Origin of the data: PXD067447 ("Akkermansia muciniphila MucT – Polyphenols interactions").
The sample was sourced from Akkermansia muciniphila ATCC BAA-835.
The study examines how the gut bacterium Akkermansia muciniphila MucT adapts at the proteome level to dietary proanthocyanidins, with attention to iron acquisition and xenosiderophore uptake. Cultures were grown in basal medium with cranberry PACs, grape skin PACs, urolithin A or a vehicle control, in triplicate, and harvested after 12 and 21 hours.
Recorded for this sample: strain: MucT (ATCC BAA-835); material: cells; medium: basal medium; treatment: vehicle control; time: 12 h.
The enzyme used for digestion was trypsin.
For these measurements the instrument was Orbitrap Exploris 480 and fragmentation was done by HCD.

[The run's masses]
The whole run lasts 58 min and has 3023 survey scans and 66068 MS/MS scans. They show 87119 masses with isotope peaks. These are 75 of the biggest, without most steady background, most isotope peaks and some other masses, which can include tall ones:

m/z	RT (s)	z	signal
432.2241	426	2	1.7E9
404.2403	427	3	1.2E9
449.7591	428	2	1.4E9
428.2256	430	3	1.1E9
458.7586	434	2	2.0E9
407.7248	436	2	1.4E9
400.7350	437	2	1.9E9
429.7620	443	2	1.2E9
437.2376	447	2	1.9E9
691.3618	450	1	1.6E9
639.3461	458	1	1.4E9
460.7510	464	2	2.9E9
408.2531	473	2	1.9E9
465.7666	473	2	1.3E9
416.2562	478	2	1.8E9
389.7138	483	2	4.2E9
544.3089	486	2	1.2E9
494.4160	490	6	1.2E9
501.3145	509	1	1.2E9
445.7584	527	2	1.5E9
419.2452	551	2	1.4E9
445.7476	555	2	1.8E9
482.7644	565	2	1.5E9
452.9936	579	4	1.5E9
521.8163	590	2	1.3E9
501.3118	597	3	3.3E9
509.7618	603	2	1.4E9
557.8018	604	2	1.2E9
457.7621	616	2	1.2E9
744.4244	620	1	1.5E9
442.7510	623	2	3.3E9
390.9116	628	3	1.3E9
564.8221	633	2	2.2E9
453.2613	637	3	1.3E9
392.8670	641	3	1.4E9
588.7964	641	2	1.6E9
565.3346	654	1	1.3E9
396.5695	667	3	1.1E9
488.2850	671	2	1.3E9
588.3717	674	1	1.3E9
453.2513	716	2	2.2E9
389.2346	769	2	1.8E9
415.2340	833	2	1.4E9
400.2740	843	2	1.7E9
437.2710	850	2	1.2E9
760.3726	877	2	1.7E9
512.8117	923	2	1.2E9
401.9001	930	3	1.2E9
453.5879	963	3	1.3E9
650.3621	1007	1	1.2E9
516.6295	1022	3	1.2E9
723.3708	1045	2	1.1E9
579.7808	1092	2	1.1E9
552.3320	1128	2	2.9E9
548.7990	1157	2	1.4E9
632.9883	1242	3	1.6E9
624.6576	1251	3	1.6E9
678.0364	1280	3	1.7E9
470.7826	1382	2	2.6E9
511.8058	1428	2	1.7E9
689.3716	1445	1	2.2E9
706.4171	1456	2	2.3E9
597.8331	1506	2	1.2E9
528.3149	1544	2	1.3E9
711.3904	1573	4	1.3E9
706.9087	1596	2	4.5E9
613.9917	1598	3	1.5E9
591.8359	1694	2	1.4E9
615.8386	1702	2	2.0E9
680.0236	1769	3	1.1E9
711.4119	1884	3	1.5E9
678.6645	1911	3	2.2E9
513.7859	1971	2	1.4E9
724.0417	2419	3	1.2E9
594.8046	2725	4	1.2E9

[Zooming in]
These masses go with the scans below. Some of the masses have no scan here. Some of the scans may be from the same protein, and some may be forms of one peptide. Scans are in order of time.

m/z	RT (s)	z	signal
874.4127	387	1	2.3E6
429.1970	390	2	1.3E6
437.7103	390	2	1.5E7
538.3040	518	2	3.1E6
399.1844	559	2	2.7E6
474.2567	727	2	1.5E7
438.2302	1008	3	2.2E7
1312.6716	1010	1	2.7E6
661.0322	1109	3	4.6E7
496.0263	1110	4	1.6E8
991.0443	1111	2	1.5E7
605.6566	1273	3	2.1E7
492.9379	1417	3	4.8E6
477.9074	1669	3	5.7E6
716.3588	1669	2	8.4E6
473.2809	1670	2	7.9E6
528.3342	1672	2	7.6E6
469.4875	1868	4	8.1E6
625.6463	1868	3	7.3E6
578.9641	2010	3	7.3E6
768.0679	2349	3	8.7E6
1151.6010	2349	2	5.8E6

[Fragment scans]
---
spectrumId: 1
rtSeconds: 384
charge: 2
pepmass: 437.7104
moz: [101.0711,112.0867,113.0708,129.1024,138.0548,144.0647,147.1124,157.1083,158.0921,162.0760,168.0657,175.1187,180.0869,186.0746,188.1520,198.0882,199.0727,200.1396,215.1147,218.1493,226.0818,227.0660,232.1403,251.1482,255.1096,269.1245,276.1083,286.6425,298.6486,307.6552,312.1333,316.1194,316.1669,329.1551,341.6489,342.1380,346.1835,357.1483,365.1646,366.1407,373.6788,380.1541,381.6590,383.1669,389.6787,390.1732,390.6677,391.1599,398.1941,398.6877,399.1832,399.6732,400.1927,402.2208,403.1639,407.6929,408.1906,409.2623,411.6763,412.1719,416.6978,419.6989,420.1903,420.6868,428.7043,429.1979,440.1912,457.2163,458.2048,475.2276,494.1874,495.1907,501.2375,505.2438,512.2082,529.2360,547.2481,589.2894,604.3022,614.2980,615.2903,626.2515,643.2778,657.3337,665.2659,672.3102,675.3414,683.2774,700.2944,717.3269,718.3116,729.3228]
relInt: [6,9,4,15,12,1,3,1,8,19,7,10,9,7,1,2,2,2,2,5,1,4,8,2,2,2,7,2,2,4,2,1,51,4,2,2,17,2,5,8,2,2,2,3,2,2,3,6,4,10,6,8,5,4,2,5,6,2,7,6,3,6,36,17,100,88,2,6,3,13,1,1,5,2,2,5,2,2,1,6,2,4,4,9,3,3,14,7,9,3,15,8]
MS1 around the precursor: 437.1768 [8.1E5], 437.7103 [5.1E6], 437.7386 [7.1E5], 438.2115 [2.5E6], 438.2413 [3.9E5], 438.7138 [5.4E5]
Match: QDRENGR, 99%
Protein: Beta-galactosidase (Amuc_1686, B2UM60)
Ions assigned:
- a1, 101.0711
- Imm-R-NH3, 112.0867
- y1-H2O, 157.1083
- y1-NH3, 158.0921
- y1, 175.1187
- y2-NH3, 215.1147
- b2-H2O, 226.0818
- b2-NH3, 227.0660
- y2, 232.1403
- y5-NH3(2+), 307.6552
- y5(2+), 316.1669
- y3-NH3, 329.1551
- b6-H2O(2+), 341.6489
- b6-NH3(2+), 342.1380
- y3, 346.1835
- y6-NH3(2+), 365.1646
- y6(2+), 373.6788
- b3-NH3, 383.1669
- b3, 400.1927
- prec-H2O(2+), 428.7043
- prec-NH3(2+), 429.1979
- y4-H2O, 457.2163
- y4, 475.2276
- a4, 501.2375
- b4-NH3, 512.2082
- b4, 529.2360
- y5-NH3, 614.2980
- b5-NH3, 626.2515
- b5, 643.2778
- b6-NH3, 683.2774
- b6, 700.2944
- y6-NH3, 729.3228

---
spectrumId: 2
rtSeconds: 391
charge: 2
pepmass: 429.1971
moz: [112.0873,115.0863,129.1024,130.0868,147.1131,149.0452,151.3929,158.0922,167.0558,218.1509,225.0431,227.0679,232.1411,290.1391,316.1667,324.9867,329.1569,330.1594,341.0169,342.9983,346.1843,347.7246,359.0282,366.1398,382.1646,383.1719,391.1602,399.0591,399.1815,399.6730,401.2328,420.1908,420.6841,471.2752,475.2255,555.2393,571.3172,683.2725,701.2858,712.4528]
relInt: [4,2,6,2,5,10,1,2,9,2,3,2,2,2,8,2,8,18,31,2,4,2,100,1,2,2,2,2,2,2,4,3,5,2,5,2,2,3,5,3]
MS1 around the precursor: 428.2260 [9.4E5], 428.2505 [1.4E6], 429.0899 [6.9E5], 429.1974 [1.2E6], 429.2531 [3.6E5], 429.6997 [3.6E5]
Compared with scan 1, this peptide measures about 17.03 Da lighter. The peaks in common include scan 1's y2, y3, y4 and y5(2+). Shifted by that mass: that scan's b3 to 383.1719, b6 to 683.2725.
Match: (pyro)-QDRENGR, 99%
Protein: Beta-galactosidase (Amuc_1686, B2UM60)
Ions assigned:
- Imm-R-NH3, 112.0873
- y1-NH3, 158.0922
- b2, 227.0679
- y2, 232.1411
- y5(2+), 316.1667
- y3-NH3, 329.1569
- y3, 346.1843
- b3-NH3, 366.1398
- b3, 383.1719
- prec-H2O(2+), 420.1908
- prec-NH3(2+), 420.6841
- y4, 475.2255
- b6, 683.2725

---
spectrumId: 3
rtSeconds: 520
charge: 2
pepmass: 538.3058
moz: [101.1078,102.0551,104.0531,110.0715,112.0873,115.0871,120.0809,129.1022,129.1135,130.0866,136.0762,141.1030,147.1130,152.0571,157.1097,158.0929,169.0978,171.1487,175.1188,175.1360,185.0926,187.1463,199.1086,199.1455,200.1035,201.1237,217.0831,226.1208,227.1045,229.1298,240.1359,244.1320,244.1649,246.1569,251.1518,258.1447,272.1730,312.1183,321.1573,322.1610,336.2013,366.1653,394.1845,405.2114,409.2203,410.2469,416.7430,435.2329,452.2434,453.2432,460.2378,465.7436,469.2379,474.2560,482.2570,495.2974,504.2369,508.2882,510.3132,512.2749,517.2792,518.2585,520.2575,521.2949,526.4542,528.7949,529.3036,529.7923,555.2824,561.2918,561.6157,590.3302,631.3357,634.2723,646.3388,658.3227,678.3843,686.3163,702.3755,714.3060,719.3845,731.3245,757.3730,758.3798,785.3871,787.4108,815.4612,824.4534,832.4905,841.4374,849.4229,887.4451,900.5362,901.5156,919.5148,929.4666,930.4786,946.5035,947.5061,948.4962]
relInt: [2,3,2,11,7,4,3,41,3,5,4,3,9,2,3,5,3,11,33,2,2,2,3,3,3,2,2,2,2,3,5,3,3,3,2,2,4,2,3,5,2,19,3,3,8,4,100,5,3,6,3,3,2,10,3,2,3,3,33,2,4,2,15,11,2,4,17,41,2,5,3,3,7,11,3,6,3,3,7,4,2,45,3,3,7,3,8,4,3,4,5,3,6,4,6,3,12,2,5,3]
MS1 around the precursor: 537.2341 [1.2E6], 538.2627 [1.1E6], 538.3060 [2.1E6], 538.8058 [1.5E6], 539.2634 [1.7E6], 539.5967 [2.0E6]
Match: KDLAGRYPR, 99%
Protein: Helicase ATP-dependent domain protein (Amuc_1633, B2UM09)
Ions assigned:
- a1, 101.1078
- Imm-R-NH3, 112.0873
- Imm-R, 129.1135
- Imm-Y, 136.0762
- y1-H2O, 157.1097
- y1-NH3, 158.0929
- y1, 175.1188
- b2-H2O, 226.1208
- b2-NH3, 227.1045
- b2, 244.1320
- y2, 272.1730
- b4-H2O, 410.2469
- y7(2+), 416.7430
- y3, 435.2329
- y8-NH3(2+), 465.7436
- y8(2+), 474.2560
- prec-H2O(2+), 529.3036
- prec-NH3(2+), 529.7923
- y5-NH3, 631.3357
- y6-NH3, 702.3755
- y6, 719.3845
- b7-NH3, 787.4108
- y7-NH3, 815.4612
- y7, 832.4905
- y8-NH3, 930.4786
- y8, 947.5061

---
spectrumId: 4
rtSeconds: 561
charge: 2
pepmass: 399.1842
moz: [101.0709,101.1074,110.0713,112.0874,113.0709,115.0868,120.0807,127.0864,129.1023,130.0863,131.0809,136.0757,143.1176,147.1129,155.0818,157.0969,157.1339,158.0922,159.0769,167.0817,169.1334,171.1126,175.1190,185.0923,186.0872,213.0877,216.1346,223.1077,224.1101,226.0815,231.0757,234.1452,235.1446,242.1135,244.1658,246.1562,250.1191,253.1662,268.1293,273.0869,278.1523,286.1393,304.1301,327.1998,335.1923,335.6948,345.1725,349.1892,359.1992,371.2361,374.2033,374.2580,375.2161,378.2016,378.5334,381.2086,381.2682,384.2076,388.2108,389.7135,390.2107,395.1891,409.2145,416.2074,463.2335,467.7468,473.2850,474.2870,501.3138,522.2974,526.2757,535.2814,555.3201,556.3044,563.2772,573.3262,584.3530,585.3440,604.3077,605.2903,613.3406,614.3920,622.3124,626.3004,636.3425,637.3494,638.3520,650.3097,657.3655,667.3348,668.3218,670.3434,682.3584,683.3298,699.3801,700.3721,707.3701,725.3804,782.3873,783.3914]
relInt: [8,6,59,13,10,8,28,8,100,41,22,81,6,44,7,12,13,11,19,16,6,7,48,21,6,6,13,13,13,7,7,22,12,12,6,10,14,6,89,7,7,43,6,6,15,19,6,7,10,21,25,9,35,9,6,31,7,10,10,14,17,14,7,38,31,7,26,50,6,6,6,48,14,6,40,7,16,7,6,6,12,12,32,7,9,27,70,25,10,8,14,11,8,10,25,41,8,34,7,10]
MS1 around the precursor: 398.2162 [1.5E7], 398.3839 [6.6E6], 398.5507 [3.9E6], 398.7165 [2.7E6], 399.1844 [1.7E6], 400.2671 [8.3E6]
Match: NGYGQMK, 90%
Protein: Helicase ATP-dependent domain protein (Amuc_1633, B2UM09)
Ions assigned:
- Imm-Q, 101.0709
- Imm-K, 101.1074
- y1-H2O, 129.1023
- y1-NH3, 130.0863
- Imm-Y, 136.0757
- y1, 147.1129
- y2, 278.1523
- y4, 463.2335
- y5, 626.3004
- y6, 683.3298
Probable co-eluting peptide: RMGAFSK/2 at m/z 398.71, with y2 234.1452, b3 345.1725, b4 416.2074, b5 563.2772, b6 650.3097

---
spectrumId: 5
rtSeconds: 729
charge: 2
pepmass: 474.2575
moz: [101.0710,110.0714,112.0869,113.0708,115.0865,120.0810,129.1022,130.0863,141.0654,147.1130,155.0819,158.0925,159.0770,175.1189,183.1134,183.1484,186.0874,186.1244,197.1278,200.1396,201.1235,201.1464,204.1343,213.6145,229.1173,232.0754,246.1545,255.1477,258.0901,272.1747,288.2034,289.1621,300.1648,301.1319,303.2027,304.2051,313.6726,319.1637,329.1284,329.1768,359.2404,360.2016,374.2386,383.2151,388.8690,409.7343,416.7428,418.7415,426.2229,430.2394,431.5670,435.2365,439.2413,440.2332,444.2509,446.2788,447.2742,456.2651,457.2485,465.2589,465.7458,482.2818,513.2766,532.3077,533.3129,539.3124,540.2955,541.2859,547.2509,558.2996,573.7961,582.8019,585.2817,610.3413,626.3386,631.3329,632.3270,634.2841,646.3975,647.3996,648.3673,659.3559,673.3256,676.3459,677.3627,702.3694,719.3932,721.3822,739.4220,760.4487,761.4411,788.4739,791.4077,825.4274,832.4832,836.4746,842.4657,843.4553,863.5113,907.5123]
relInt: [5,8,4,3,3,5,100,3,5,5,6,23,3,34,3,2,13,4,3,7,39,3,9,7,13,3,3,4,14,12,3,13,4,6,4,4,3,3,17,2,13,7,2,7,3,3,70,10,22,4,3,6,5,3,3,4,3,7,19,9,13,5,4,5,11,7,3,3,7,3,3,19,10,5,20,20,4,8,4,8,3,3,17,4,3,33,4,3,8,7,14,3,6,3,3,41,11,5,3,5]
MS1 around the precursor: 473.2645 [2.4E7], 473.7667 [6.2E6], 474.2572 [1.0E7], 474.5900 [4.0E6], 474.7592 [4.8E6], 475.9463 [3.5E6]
Against scan 3, this peptide measures about 128.10 Da lighter. The peaks in common include that scan's y1, y2, y3, y6, y7 and y7(2+).
Match: DLAGRYPR, 99%
Protein: Helicase ATP-dependent domain protein (Amuc_1633, B2UM09)
Ions assigned:
- Imm-R-NH3, 112.0869
- y1-NH3, 158.0925
- y1, 175.1189
- a2, 201.1235
- b2, 229.1173
- y2-NH3, 255.1477
- y2, 272.1747
- y6(2+), 360.2016
- y7(2+), 416.7428
- y3, 435.2365
- prec-H2O(2+), 465.2589
- prec-NH3(2+), 465.7458
- b5, 513.2766
- y5-NH3, 631.3329
- y5, 648.3673
- b6, 676.3459
- y6-NH3, 702.3694
- y6, 719.3932
- y7, 832.4832
Probable co-eluting peptide: TRTAQDISPMDGK/3 at m/z 473.90, with y1 147.1130, y2 204.1343, y3 319.1637, b4 430.2394, b5 558.2996, y6 634.2841, b6 673.3256

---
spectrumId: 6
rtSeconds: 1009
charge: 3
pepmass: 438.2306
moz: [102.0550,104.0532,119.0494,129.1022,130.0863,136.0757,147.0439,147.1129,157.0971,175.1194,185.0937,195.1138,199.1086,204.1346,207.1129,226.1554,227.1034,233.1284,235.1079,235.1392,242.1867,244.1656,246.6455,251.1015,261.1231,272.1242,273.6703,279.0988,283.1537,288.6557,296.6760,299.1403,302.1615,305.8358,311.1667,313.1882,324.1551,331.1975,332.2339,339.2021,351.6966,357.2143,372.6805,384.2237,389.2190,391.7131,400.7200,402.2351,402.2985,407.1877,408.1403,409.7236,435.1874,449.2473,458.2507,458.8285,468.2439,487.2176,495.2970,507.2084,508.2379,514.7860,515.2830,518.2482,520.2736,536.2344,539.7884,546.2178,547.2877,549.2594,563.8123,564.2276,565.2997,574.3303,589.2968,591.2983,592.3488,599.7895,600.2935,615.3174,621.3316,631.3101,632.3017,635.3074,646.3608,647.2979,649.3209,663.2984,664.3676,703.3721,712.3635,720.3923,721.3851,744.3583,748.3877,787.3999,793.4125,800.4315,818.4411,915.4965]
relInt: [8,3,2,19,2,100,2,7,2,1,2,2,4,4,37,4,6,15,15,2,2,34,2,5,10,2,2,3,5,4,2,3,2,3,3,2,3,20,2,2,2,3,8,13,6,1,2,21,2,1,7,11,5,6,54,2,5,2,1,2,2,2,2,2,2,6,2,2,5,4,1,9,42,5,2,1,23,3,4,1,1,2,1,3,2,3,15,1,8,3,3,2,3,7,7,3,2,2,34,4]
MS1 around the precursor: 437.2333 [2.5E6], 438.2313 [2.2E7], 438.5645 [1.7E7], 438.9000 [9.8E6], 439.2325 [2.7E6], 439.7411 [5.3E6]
Match: IKDYEVYASPK, 99%
Protein: Beta-galactosidase (Amuc_1686, B2UM60)
Ions assigned:
- Imm-E, 102.0550
- y1-H2O, 129.1022
- y1-NH3, 130.0863
- Imm-Y, 136.0757
- y1, 147.1129
- y3-H2O(2+), 157.0971
- internal-SP, 185.0937
- internal-YA-CO, 207.1129
- y2-H2O, 226.1554
- internal-YA, 235.1079
- b2, 242.1867
- y2, 244.1656
- internal-DY-CO, 251.1015
- internal-DY, 279.0988
- y5(2+), 283.1537
- y3-H2O, 313.1882
- y3, 331.1975
- b3-H2O, 339.2021
- b3, 357.2143
- y4-H2O, 384.2237
- y4, 402.2351
- internal-DYE, 408.1403
- internal-DYEV, 507.2084
- b4, 520.2736
- internal-KDYE, 536.2344
- y5-H2O, 547.2877
- y5, 565.2997
- y10-H2O(2+), 591.2983
- b5-H2O, 631.3101
- y6-H2O, 646.3608
- b5, 649.3209
- y6, 664.3676
- a6, 720.3923
- b6, 748.3877
- y7, 793.4125

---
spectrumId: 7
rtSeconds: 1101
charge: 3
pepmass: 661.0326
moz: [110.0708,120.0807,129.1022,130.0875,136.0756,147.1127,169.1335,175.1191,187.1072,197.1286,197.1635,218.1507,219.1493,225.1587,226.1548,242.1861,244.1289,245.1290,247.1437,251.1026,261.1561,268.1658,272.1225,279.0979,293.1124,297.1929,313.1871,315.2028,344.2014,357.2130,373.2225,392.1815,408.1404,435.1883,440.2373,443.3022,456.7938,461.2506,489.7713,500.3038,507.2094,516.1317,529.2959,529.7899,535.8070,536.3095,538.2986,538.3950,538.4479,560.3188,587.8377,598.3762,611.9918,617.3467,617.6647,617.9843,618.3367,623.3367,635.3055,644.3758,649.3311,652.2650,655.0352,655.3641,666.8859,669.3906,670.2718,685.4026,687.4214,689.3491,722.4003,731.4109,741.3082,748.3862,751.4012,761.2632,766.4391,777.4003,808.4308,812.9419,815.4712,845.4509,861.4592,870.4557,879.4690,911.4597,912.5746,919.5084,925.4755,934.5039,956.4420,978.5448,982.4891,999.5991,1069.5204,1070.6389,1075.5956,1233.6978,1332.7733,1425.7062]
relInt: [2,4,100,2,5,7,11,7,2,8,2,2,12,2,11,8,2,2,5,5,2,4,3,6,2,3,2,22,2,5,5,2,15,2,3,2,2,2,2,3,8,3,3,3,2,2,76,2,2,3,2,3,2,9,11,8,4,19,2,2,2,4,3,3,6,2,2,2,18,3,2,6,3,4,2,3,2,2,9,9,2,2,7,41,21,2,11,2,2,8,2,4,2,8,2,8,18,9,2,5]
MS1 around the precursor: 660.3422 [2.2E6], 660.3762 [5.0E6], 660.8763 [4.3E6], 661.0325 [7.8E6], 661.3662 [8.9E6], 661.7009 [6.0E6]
Relative to scan 6, the neutral mass is about 668.41 Da heavier. The peaks in common include that scan's b2, b3, b5, b6 and y1. Moved by the same mass, divided by the ion's charge: that scan's y2 to 912.5746 (y8 here), y3 to 999.5991 (y9 here), y4 to 1070.6389 (y10 here), y5 to 1233.6978 (y11 here), y5(2+) to 617.3467 (y11(2+) here).
Match: IKDYEVYASPKPFKPAK, 99%
Protein: Beta-galactosidase (Amuc_1686, B2UM60)
Ions assigned:
- Imm-F, 120.0807
- y1-H2O, 129.1022
- y1-NH3, 130.0875
- Imm-Y, 136.0756
- y1, 147.1127
- y2, 218.1507
- b2-NH3, 225.1587
- b2, 242.1861
- y3-H2O, 297.1929
- internal-SPK, 313.1871
- y3, 315.2028
- b3, 357.2130
- internal-KPF, 373.2225
- internal-YEV, 392.1815
- internal-DYE, 408.1404
- y4, 443.3022
- y8(2+), 456.7938
- y9(2+), 500.3038
- internal-DYEV, 507.2094
- internal-PKPFK, 598.3762
- y11(2+), 617.3467
- y16(3+), 623.3367
- b5, 649.3311
- prec-H2O(3+), 655.0352
- prec-NH3(3+), 655.3641
- y12(2+), 666.8859
- y6, 687.4214
- y13-H2O(2+), 722.4003
- y13(2+), 731.4109
- b6, 748.3862
- y14(2+), 812.9419
- y15-H2O(2+), 861.4592
- y15(2+), 870.4557
- b7, 911.4597
- y8, 912.5746
- y16(2+), 934.5039
- b8, 982.4891
- y9, 999.5991
- b9, 1069.5204
- y10, 1070.6389
- y11, 1233.6978
- y12, 1332.7733
Probable co-eluting peptide: FVPVAGGSAFKNK/2 at m/z 661.37, with b2 247.1437, y2 261.1561, y8 808.4308, y9 879.4690, y10 978.5448, y11 1075.5956

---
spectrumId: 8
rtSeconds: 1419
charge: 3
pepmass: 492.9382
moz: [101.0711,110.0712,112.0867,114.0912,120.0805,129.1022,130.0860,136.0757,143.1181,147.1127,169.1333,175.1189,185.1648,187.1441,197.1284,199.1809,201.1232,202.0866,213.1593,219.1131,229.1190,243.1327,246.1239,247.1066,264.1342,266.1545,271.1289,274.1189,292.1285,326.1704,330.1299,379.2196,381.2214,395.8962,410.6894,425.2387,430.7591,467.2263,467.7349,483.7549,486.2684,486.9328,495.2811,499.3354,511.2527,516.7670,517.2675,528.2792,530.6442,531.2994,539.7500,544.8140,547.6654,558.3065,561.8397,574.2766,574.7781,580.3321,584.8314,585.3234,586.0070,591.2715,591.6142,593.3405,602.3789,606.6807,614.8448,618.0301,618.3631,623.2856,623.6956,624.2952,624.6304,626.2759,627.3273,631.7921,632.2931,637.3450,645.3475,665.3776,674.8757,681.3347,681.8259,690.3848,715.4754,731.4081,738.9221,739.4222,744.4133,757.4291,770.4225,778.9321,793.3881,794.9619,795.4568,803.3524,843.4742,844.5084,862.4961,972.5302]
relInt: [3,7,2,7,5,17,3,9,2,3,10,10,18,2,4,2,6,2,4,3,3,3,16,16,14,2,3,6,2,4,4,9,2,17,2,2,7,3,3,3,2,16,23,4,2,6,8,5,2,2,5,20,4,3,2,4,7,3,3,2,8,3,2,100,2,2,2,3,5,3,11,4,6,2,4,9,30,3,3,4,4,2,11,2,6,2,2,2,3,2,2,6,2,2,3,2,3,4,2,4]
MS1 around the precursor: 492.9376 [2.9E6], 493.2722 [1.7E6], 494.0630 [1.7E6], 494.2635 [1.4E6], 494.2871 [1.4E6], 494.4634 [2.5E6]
Match: QYPVEVVYRAPR, 99%
Protein: Helicase ATP-dependent domain protein (Amuc_1633, B2UM09)
Ions assigned:
- a1, 101.0711
- Imm-R-NH3, 112.0867
- Imm-Y, 136.0757
- y1, 175.1189
- a2, 264.1342
- b2-H2O, 274.1189
- b2, 292.1285
- internal-PVE, 326.1704
- y6(2+), 381.2214
- y10(3+), 395.8962
- internal-PVEV, 425.2387
- y7(2+), 430.7591
- y8-H2O(2+), 486.2684
- prec-H2O(3+), 486.9328
- y8(2+), 495.2811
- y9(2+), 544.8140
- y10-NH3(2+), 584.8314
- y10(2+), 593.3405
- y5-NH3, 645.3475
- y11(2+), 674.8757
- y6-NH3, 744.4133
- y7-NH3, 843.4742
- y8-NH3, 972.5302

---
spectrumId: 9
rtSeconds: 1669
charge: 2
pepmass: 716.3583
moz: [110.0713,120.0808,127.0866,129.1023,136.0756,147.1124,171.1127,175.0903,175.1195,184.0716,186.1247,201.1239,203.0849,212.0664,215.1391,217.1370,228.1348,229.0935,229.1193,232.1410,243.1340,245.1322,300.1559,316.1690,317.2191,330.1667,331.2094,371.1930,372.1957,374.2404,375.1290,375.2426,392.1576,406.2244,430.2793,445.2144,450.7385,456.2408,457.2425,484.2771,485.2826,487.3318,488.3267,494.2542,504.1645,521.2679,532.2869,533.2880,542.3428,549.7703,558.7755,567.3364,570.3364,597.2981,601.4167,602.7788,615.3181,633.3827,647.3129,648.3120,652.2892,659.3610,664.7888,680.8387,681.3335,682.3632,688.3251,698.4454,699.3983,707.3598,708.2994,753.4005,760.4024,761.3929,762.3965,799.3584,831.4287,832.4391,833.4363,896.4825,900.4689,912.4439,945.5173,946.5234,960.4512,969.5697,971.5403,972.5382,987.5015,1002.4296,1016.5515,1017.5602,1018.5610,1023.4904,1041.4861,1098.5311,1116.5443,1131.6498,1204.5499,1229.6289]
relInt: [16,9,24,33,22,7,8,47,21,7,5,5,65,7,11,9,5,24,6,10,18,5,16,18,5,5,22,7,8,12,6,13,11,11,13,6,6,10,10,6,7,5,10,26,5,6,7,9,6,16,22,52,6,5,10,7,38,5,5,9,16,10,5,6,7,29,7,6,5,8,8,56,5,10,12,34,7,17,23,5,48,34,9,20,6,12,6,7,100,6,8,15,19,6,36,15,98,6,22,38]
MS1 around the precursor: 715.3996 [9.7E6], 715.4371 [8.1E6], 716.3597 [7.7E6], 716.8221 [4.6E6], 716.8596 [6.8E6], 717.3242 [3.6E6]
Match: AMIESFADHVGVR, 99%
Protein: Helicase ATP-dependent domain protein (Amuc_1633, B2UM09)
Ions assigned:
- Imm-H, 110.0713
- Imm-F, 120.0808
- a2, 175.0903
- y1, 175.1195
- b2, 203.0849
- internal-IE-CO, 215.1391
- internal-MI-CO, 217.1370
- internal-IE, 243.1340
- internal-MI, 245.1322
- b3, 316.1690
- internal-IES, 330.1667
- y3, 331.2094
- y4, 430.2793
- b4, 445.2144
- y8(2+), 450.7385
- y9(2+), 494.2542
- y10-H2O(2+), 549.7703
- y10(2+), 558.7755
- y5, 567.3364
- y11(2+), 615.3181
- y12(2+), 680.8387
- y6, 682.3632
- y7, 753.4005
- y8, 900.4689
- y9, 987.5015
- b9, 1002.4296
- y10-H2O, 1098.5311
- y10, 1116.5443
- y11, 1229.6289
Probable co-eluting peptide: NNYELFMDKCR/2 at m/z 716.82, with b2 229.0935, b3 392.1576, y3 406.2244, y5 652.2892, y6 799.3584, y7 912.4439, y8 1041.4861, y9 1204.5499

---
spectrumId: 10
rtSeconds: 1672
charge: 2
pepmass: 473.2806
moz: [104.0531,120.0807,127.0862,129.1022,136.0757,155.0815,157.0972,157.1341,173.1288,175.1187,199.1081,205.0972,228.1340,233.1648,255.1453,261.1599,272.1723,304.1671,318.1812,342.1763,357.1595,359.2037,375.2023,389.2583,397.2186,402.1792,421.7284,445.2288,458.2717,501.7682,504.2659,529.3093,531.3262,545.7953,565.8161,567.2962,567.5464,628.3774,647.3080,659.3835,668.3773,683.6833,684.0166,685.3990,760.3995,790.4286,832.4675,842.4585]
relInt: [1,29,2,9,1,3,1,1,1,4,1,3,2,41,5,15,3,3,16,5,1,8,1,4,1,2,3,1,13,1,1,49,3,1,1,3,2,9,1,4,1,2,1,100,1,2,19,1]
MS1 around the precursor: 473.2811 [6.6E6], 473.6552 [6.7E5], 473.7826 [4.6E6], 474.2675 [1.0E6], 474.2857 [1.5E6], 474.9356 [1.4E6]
Match: LFGVAVSPR, 99%
Protein: Helicase ATP-dependent domain protein (Amuc_1633, B2UM09)
Ions assigned:
- Imm-F, 120.0807
- internal-GV-CO, 129.1022
- internal-GV, 157.0972
- y1, 175.1187
- internal-FG, 205.0972
- internal-GVA, 228.1340
- a2, 233.1648
- y2-NH3, 255.1453
- b2, 261.1599
- y2, 272.1723
- internal-FGV, 304.1671
- b3, 318.1812
- y3-NH3, 342.1763
- y3, 359.2037
- internal-FGVA, 375.2023
- y4, 458.2717
- y5, 529.3093
- y6, 628.3774
- y7-NH3, 668.3773
- y7, 685.3990
- y8, 832.4675

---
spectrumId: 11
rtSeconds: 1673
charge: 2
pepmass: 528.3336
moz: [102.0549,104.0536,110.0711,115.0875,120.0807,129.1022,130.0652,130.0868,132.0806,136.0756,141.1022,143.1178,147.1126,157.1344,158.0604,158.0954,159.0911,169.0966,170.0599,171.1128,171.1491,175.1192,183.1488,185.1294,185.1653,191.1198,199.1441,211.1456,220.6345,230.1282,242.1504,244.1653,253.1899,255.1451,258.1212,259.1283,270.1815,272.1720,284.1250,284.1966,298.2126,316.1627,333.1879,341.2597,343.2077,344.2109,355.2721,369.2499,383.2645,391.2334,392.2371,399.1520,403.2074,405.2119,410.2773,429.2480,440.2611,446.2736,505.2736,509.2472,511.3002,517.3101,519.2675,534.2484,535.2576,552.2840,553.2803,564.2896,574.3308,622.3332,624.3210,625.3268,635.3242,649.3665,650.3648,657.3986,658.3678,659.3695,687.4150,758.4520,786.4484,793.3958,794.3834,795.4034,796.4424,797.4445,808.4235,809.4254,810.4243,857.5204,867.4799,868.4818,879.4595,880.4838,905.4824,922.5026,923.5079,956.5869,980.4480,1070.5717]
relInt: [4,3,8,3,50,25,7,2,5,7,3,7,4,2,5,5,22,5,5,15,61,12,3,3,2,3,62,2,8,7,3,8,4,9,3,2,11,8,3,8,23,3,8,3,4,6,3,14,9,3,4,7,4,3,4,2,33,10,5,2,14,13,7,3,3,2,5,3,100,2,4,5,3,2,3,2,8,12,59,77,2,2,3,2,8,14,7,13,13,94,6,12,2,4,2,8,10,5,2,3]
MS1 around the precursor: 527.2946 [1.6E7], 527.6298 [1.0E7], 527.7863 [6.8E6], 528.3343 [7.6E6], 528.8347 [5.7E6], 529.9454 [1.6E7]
Match: VVVALGAISAR, 99%
Protein: Type-4 uracil-DNA glycosylase (Amuc_0551, B2UP19)
Ions assigned:
- internal-VA-CO, 143.1178
- internal-AL-CO, 157.1344
- internal-VA, 171.1128
- a2, 171.1491
- y1, 175.1192
- internal-AL, 185.1294
- b2, 199.1441
- internal-ALG, 242.1504
- internal-VVA, 270.1815
- internal-VAL, 284.1966
- b3, 298.2126
- y3-NH3, 316.1627
- y3, 333.1879
- y7(2+), 344.2109
- b4, 369.2499
- internal-VVAL, 383.2645
- y4-NH3, 429.2480
- y4, 446.2736
- y5, 517.3101
- y6, 574.3308
- y7, 687.4150
- y8, 758.4520
- y9, 857.5204
- y10, 956.5869
Probable co-eluting peptide: KAPLPADDLFAPAPR/3 at m/z 526.96, with y2 272.1720, y3 343.2077, b4 410.2773, y4 440.2611, y5 511.3002, y6 658.3678, b8 808.4235

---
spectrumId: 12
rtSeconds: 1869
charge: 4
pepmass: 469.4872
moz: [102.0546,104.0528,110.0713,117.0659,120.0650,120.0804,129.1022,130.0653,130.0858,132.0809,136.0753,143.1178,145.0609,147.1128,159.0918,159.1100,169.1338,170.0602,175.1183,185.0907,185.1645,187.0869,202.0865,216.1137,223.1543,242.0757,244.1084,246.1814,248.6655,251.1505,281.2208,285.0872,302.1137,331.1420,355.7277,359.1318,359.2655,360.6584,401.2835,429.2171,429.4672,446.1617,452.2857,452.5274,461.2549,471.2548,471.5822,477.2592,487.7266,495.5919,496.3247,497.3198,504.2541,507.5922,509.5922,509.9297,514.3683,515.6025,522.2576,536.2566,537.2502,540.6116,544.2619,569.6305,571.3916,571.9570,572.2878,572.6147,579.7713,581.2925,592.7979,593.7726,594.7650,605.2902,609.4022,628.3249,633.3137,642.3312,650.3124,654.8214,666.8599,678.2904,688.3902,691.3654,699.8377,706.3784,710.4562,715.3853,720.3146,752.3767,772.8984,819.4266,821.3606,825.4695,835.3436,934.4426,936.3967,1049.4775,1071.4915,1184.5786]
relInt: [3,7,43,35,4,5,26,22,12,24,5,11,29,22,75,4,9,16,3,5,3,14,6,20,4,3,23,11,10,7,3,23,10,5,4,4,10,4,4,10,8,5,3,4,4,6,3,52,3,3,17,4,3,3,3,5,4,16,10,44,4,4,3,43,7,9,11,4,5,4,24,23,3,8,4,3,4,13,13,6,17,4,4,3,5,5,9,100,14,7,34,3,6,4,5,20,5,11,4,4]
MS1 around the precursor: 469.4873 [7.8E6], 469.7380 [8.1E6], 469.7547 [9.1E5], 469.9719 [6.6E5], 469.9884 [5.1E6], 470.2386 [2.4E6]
Match: SGWDPYRGMDTLHLVK, 99%
Protein: Helicase ATP-dependent domain protein (Amuc_1633, B2UM09)
Ions assigned:
- Imm-M, 104.0528
- Imm-H, 110.0713
- a2, 117.0659
- y1-H2O, 129.1022
- y1-NH3, 130.0858
- Imm-Y, 136.0753
- b2, 145.0609
- y1, 147.1128
- Imm-W, 159.0918
- internal-GW-CO, 216.1137
- internal-LH-CO, 223.1543
- internal-GW, 244.1084
- y2, 246.1814
- y4(2+), 248.6655
- internal-LH, 251.1505
- internal-WD, 302.1137
- b3, 331.1420
- y6(2+), 355.7277
- y3, 359.2655
- y12(3+), 477.2592
- y4, 496.3247
- y13(3+), 515.6025
- internal-PYRGM, 605.2902
- y5, 609.4022
- y11(2+), 666.8599
- y12-H2O(2+), 706.3784
- y6, 710.4562
- y12(2+), 715.3853
- internal-PYRGMD, 720.3146
- y13(2+), 772.8984

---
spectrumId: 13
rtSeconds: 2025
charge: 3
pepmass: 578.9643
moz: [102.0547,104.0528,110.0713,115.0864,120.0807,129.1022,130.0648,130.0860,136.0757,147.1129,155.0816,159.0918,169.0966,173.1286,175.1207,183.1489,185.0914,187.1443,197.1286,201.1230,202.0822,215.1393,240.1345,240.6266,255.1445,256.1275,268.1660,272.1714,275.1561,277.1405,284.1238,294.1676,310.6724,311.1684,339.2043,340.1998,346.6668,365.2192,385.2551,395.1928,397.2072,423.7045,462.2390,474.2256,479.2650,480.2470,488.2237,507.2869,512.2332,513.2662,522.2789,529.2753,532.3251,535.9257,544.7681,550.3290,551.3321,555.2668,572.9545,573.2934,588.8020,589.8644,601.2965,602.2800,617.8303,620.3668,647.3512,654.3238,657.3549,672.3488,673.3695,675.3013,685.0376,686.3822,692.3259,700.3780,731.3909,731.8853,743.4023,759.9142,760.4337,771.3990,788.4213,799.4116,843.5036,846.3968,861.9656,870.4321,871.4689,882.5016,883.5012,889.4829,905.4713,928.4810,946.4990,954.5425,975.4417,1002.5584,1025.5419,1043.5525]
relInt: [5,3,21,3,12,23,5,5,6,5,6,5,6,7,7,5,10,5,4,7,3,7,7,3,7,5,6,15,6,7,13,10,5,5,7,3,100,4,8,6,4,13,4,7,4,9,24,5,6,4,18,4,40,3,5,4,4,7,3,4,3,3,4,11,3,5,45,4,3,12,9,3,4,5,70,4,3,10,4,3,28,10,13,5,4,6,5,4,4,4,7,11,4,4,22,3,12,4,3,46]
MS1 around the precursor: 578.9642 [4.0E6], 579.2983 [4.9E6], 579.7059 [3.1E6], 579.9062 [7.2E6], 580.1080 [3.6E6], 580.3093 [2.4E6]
Match: HRWPDPGELDFLPR, 99%
Protein: Helicase ATP-dependent domain protein (Amuc_1633, B2UM09)
Ions assigned:
- Imm-E, 102.0547
- Imm-H, 110.0713
- Imm-F, 120.0807
- internal-PG, 155.0816
- Imm-W, 159.0918
- y1, 175.1207
- b3(2+), 240.6266
- y2-NH3, 255.1445
- y2, 272.1714
- b2-NH3, 277.1405
- internal-PGE, 284.1238
- b2, 294.1676
- b5(2+), 346.6668
- y3, 385.2551
- b6(2+), 395.1928
- internal-PGEL, 397.2072
- b7(2+), 423.7045
- b3-H2O, 462.2390
- b3, 480.2470
- b8(2+), 488.2237
- internal-PGELD, 512.2332
- y9(2+), 522.2789
- y4, 532.3251
- b9(2+), 544.7681
- internal-RWPD, 555.2668
- prec-H2O(3+), 572.9545
- prec-H2O(3+) iso1, 573.2934
- b10(2+), 602.2800
- y5, 647.3512
- b5-NH3, 675.3013
- b5, 692.3259
- y6-NH3, 743.4023
- y6, 760.4337
- y13(2+), 799.4116
- b7, 846.3968
- y7-H2O, 871.4689
- y7, 889.4829
- y8-H2O, 928.4810
- y8, 946.4990
- b8, 975.4417
- y9-H2O, 1025.5419
- y9, 1043.5525

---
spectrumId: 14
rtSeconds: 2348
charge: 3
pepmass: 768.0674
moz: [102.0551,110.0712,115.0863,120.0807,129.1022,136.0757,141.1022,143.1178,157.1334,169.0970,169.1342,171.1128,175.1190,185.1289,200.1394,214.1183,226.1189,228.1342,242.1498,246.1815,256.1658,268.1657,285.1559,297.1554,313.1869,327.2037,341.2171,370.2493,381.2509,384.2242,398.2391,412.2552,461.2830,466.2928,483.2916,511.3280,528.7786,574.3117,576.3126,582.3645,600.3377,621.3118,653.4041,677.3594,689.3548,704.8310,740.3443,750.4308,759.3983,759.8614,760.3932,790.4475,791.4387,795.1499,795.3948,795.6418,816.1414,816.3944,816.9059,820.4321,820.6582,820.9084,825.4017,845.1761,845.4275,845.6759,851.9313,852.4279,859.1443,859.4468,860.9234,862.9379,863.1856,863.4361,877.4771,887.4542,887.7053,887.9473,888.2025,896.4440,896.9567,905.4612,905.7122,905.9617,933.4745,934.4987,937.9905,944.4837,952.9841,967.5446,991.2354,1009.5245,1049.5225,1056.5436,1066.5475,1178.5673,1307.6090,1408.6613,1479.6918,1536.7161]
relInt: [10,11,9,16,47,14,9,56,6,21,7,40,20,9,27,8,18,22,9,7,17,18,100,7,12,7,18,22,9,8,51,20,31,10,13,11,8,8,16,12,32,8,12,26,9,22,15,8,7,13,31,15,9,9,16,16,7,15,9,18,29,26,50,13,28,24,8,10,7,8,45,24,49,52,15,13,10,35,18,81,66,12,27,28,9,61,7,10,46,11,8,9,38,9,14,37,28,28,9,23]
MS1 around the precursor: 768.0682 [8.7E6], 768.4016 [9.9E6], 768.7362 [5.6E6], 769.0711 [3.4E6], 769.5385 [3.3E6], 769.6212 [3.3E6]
Match: AVNLLAALGATEEDGSLTDTGKR, 99%
Protein: Helicase ATP-dependent domain protein (Amuc_1633, B2UM09)
Ions assigned:
- Imm-E, 102.0551
- a2, 143.1178
- internal-LA-CO, 157.1334
- b2, 171.1128
- y1, 175.1190
- internal-LA, 185.1289
- internal-NL-CO, 200.1394
- internal-VN, 214.1183
- internal-NL, 228.1342
- internal-ALG, 242.1498
- internal-LAA, 256.1658
- b3, 285.1559
- internal-AALG, 313.1869
- internal-VNL, 327.2037
- internal-NLL, 341.2171
- b4, 398.2391
- internal-NLLA, 412.2552
- y4, 461.2830
- b5, 511.3280
- y5, 576.3126
- b6, 582.3645
- b7, 653.4041
- y6, 677.3594
- y13(2+), 704.8310
- y14(2+), 740.3443
- y15-H2O(2+), 759.8614
- y7, 790.4475
- y16-H2O(2+), 816.3944
- y16(2+), 825.4017
- y17(2+), 860.9234
- y8, 877.4771
- y18(2+), 896.4440
- y9, 934.4987
- y19-NH3(2+), 944.4837
- y19(2+), 952.9841
- y20(2+), 1009.5245
- y10, 1049.5225
- y21(2+), 1066.5475
- y11, 1178.5673
- y12, 1307.6090
- y13, 1408.6613
- y14, 1479.6918
- y15, 1536.7161

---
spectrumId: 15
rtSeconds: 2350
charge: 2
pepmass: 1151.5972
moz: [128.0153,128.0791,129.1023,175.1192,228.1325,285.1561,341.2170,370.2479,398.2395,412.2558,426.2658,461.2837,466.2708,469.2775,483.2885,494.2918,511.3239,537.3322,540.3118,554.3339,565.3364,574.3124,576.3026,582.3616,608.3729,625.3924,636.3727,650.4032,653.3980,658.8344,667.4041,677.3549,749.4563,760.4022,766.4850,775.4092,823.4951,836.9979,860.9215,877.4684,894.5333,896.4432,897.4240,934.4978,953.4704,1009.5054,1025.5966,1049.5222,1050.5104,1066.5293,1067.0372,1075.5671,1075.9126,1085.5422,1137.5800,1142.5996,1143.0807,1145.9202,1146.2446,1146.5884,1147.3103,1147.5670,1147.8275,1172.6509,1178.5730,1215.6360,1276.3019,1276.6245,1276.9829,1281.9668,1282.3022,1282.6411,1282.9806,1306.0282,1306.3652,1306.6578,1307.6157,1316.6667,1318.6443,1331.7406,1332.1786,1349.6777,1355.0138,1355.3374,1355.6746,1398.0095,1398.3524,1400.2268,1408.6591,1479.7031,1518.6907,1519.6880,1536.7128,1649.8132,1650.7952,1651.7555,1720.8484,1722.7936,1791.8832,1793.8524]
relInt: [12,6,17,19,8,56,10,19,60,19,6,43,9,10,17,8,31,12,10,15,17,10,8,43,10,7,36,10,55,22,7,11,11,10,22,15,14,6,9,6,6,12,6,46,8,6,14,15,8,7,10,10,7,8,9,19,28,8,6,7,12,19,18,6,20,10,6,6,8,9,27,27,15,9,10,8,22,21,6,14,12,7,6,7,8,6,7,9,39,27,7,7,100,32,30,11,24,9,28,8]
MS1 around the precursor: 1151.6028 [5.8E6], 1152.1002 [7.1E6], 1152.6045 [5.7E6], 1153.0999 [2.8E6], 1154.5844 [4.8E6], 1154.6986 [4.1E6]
Same neutral mass as scan 14, in a different charge state and at about the same time. Shared peaks include scan 14's y11, y12, y13, y14, y15, y17(2+), y18(2+) and y21(2+).
Match: AVNLLAALGATEEDGSLTDTGKR, 99%
Protein: Helicase ATP-dependent domain protein (Amuc_1633, B2UM09)
Ions assigned:
- y1, 175.1192
- internal-NL, 228.1325
- b3, 285.1561
- internal-NLL, 341.2170
- a4, 370.2479
- b4, 398.2395
- internal-NLLA, 412.2558
- y4, 461.2837
- b5-NH3, 494.2918
- b5, 511.3239
- b6-NH3, 565.3364
- y5, 576.3026
- b6, 582.3616
- b7-NH3, 636.3727
- b7, 653.3980
- y6, 677.3549
- b8-NH3, 749.4563
- b8, 766.4850
- b9, 823.4951
- y17(2+), 860.9215
- y8, 877.4684
- b10, 894.5333
- y18(2+), 896.4432
- y9, 934.4978
- y10, 1049.5222
- y21(2+), 1066.5293
- y21(2+) iso1, 1067.0372
- prec-H2O(2+), 1142.5996
- prec-NH3(2+), 1143.0807
- y11, 1178.5730
- y12, 1307.6157
- y13, 1408.6591
- y14, 1479.7031
- y15-H2O, 1518.6907
- y15-NH3, 1519.6880
- y15, 1536.7128
- y16, 1649.8132
- y17, 1720.8484
- y18, 1791.8832

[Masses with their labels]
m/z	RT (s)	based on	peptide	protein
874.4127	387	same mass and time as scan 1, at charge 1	QDRENGR	Beta-galactosidase (B2UM60)
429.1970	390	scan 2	(pyro)-QDRENGR	Beta-galactosidase (B2UM60)
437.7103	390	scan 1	QDRENGR	Beta-galactosidase (B2UM60)
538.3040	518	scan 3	KDLAGRYPR	Helicase ATP-dependent domain protein (B2UM09)
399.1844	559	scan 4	NGYGQMK	Helicase ATP-dependent domain protein (B2UM09)
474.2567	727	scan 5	DLAGRYPR	Helicase ATP-dependent domain protein (B2UM09)
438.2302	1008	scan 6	IKDYEVYASPK	Beta-galactosidase (B2UM60)
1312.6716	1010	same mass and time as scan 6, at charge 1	IKDYEVYASPK	Beta-galactosidase (B2UM60)
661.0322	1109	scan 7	IKDYEVYASPKPFKPAK	Beta-galactosidase (B2UM60)
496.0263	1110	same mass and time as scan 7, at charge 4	IKDYEVYASPKPFKPAK	Beta-galactosidase (B2UM60)
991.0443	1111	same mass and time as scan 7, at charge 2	IKDYEVYASPKPFKPAK	Beta-galactosidase (B2UM60)
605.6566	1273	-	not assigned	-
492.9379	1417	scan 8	QYPVEVVYRAPR	Helicase ATP-dependent domain protein (B2UM09)
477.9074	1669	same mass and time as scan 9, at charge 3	AMIESFADHVGVR	Helicase ATP-dependent domain protein (B2UM09)
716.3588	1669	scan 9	AMIESFADHVGVR	Helicase ATP-dependent domain protein (B2UM09)
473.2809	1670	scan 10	LFGVAVSPR	Helicase ATP-dependent domain protein (B2UM09)
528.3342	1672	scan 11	VVVALGAISAR	Type-4 uracil-DNA glycosylase (B2UP19)
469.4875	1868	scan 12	SGWDPYRGMDTLHLVK	Helicase ATP-dependent domain protein (B2UM09)
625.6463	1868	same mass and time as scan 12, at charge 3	SGWDPYRGMDTLHLVK	Helicase ATP-dependent domain protein (B2UM09)
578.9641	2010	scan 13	HRWPDPGELDFLPR	Helicase ATP-dependent domain protein (B2UM09)
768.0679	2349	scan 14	AVNLLAALGATEEDGSLTDTGKR	Helicase ATP-dependent domain protein (B2UM09)
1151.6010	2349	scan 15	AVNLLAALGATEEDGSLTDTGKR	Helicase ATP-dependent domain protein (B2UM09)

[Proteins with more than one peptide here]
- Scans 1, 2, 6 and 7: 3 peptides of Beta-galactosidase (Amuc_1686, B2UM60). These scans cover residues 757-780 of its 780 residues.
- Scans 3, 4, 5, 8, 9, 10, 12, 13, 14 and 15: 9 peptides of Helicase ATP-dependent domain protein (Amuc_1633, B2UM09). These scans cover residues 185-196, 310-325, 403-425, 549-561, 790-798 and 830-859 of its 861 residues.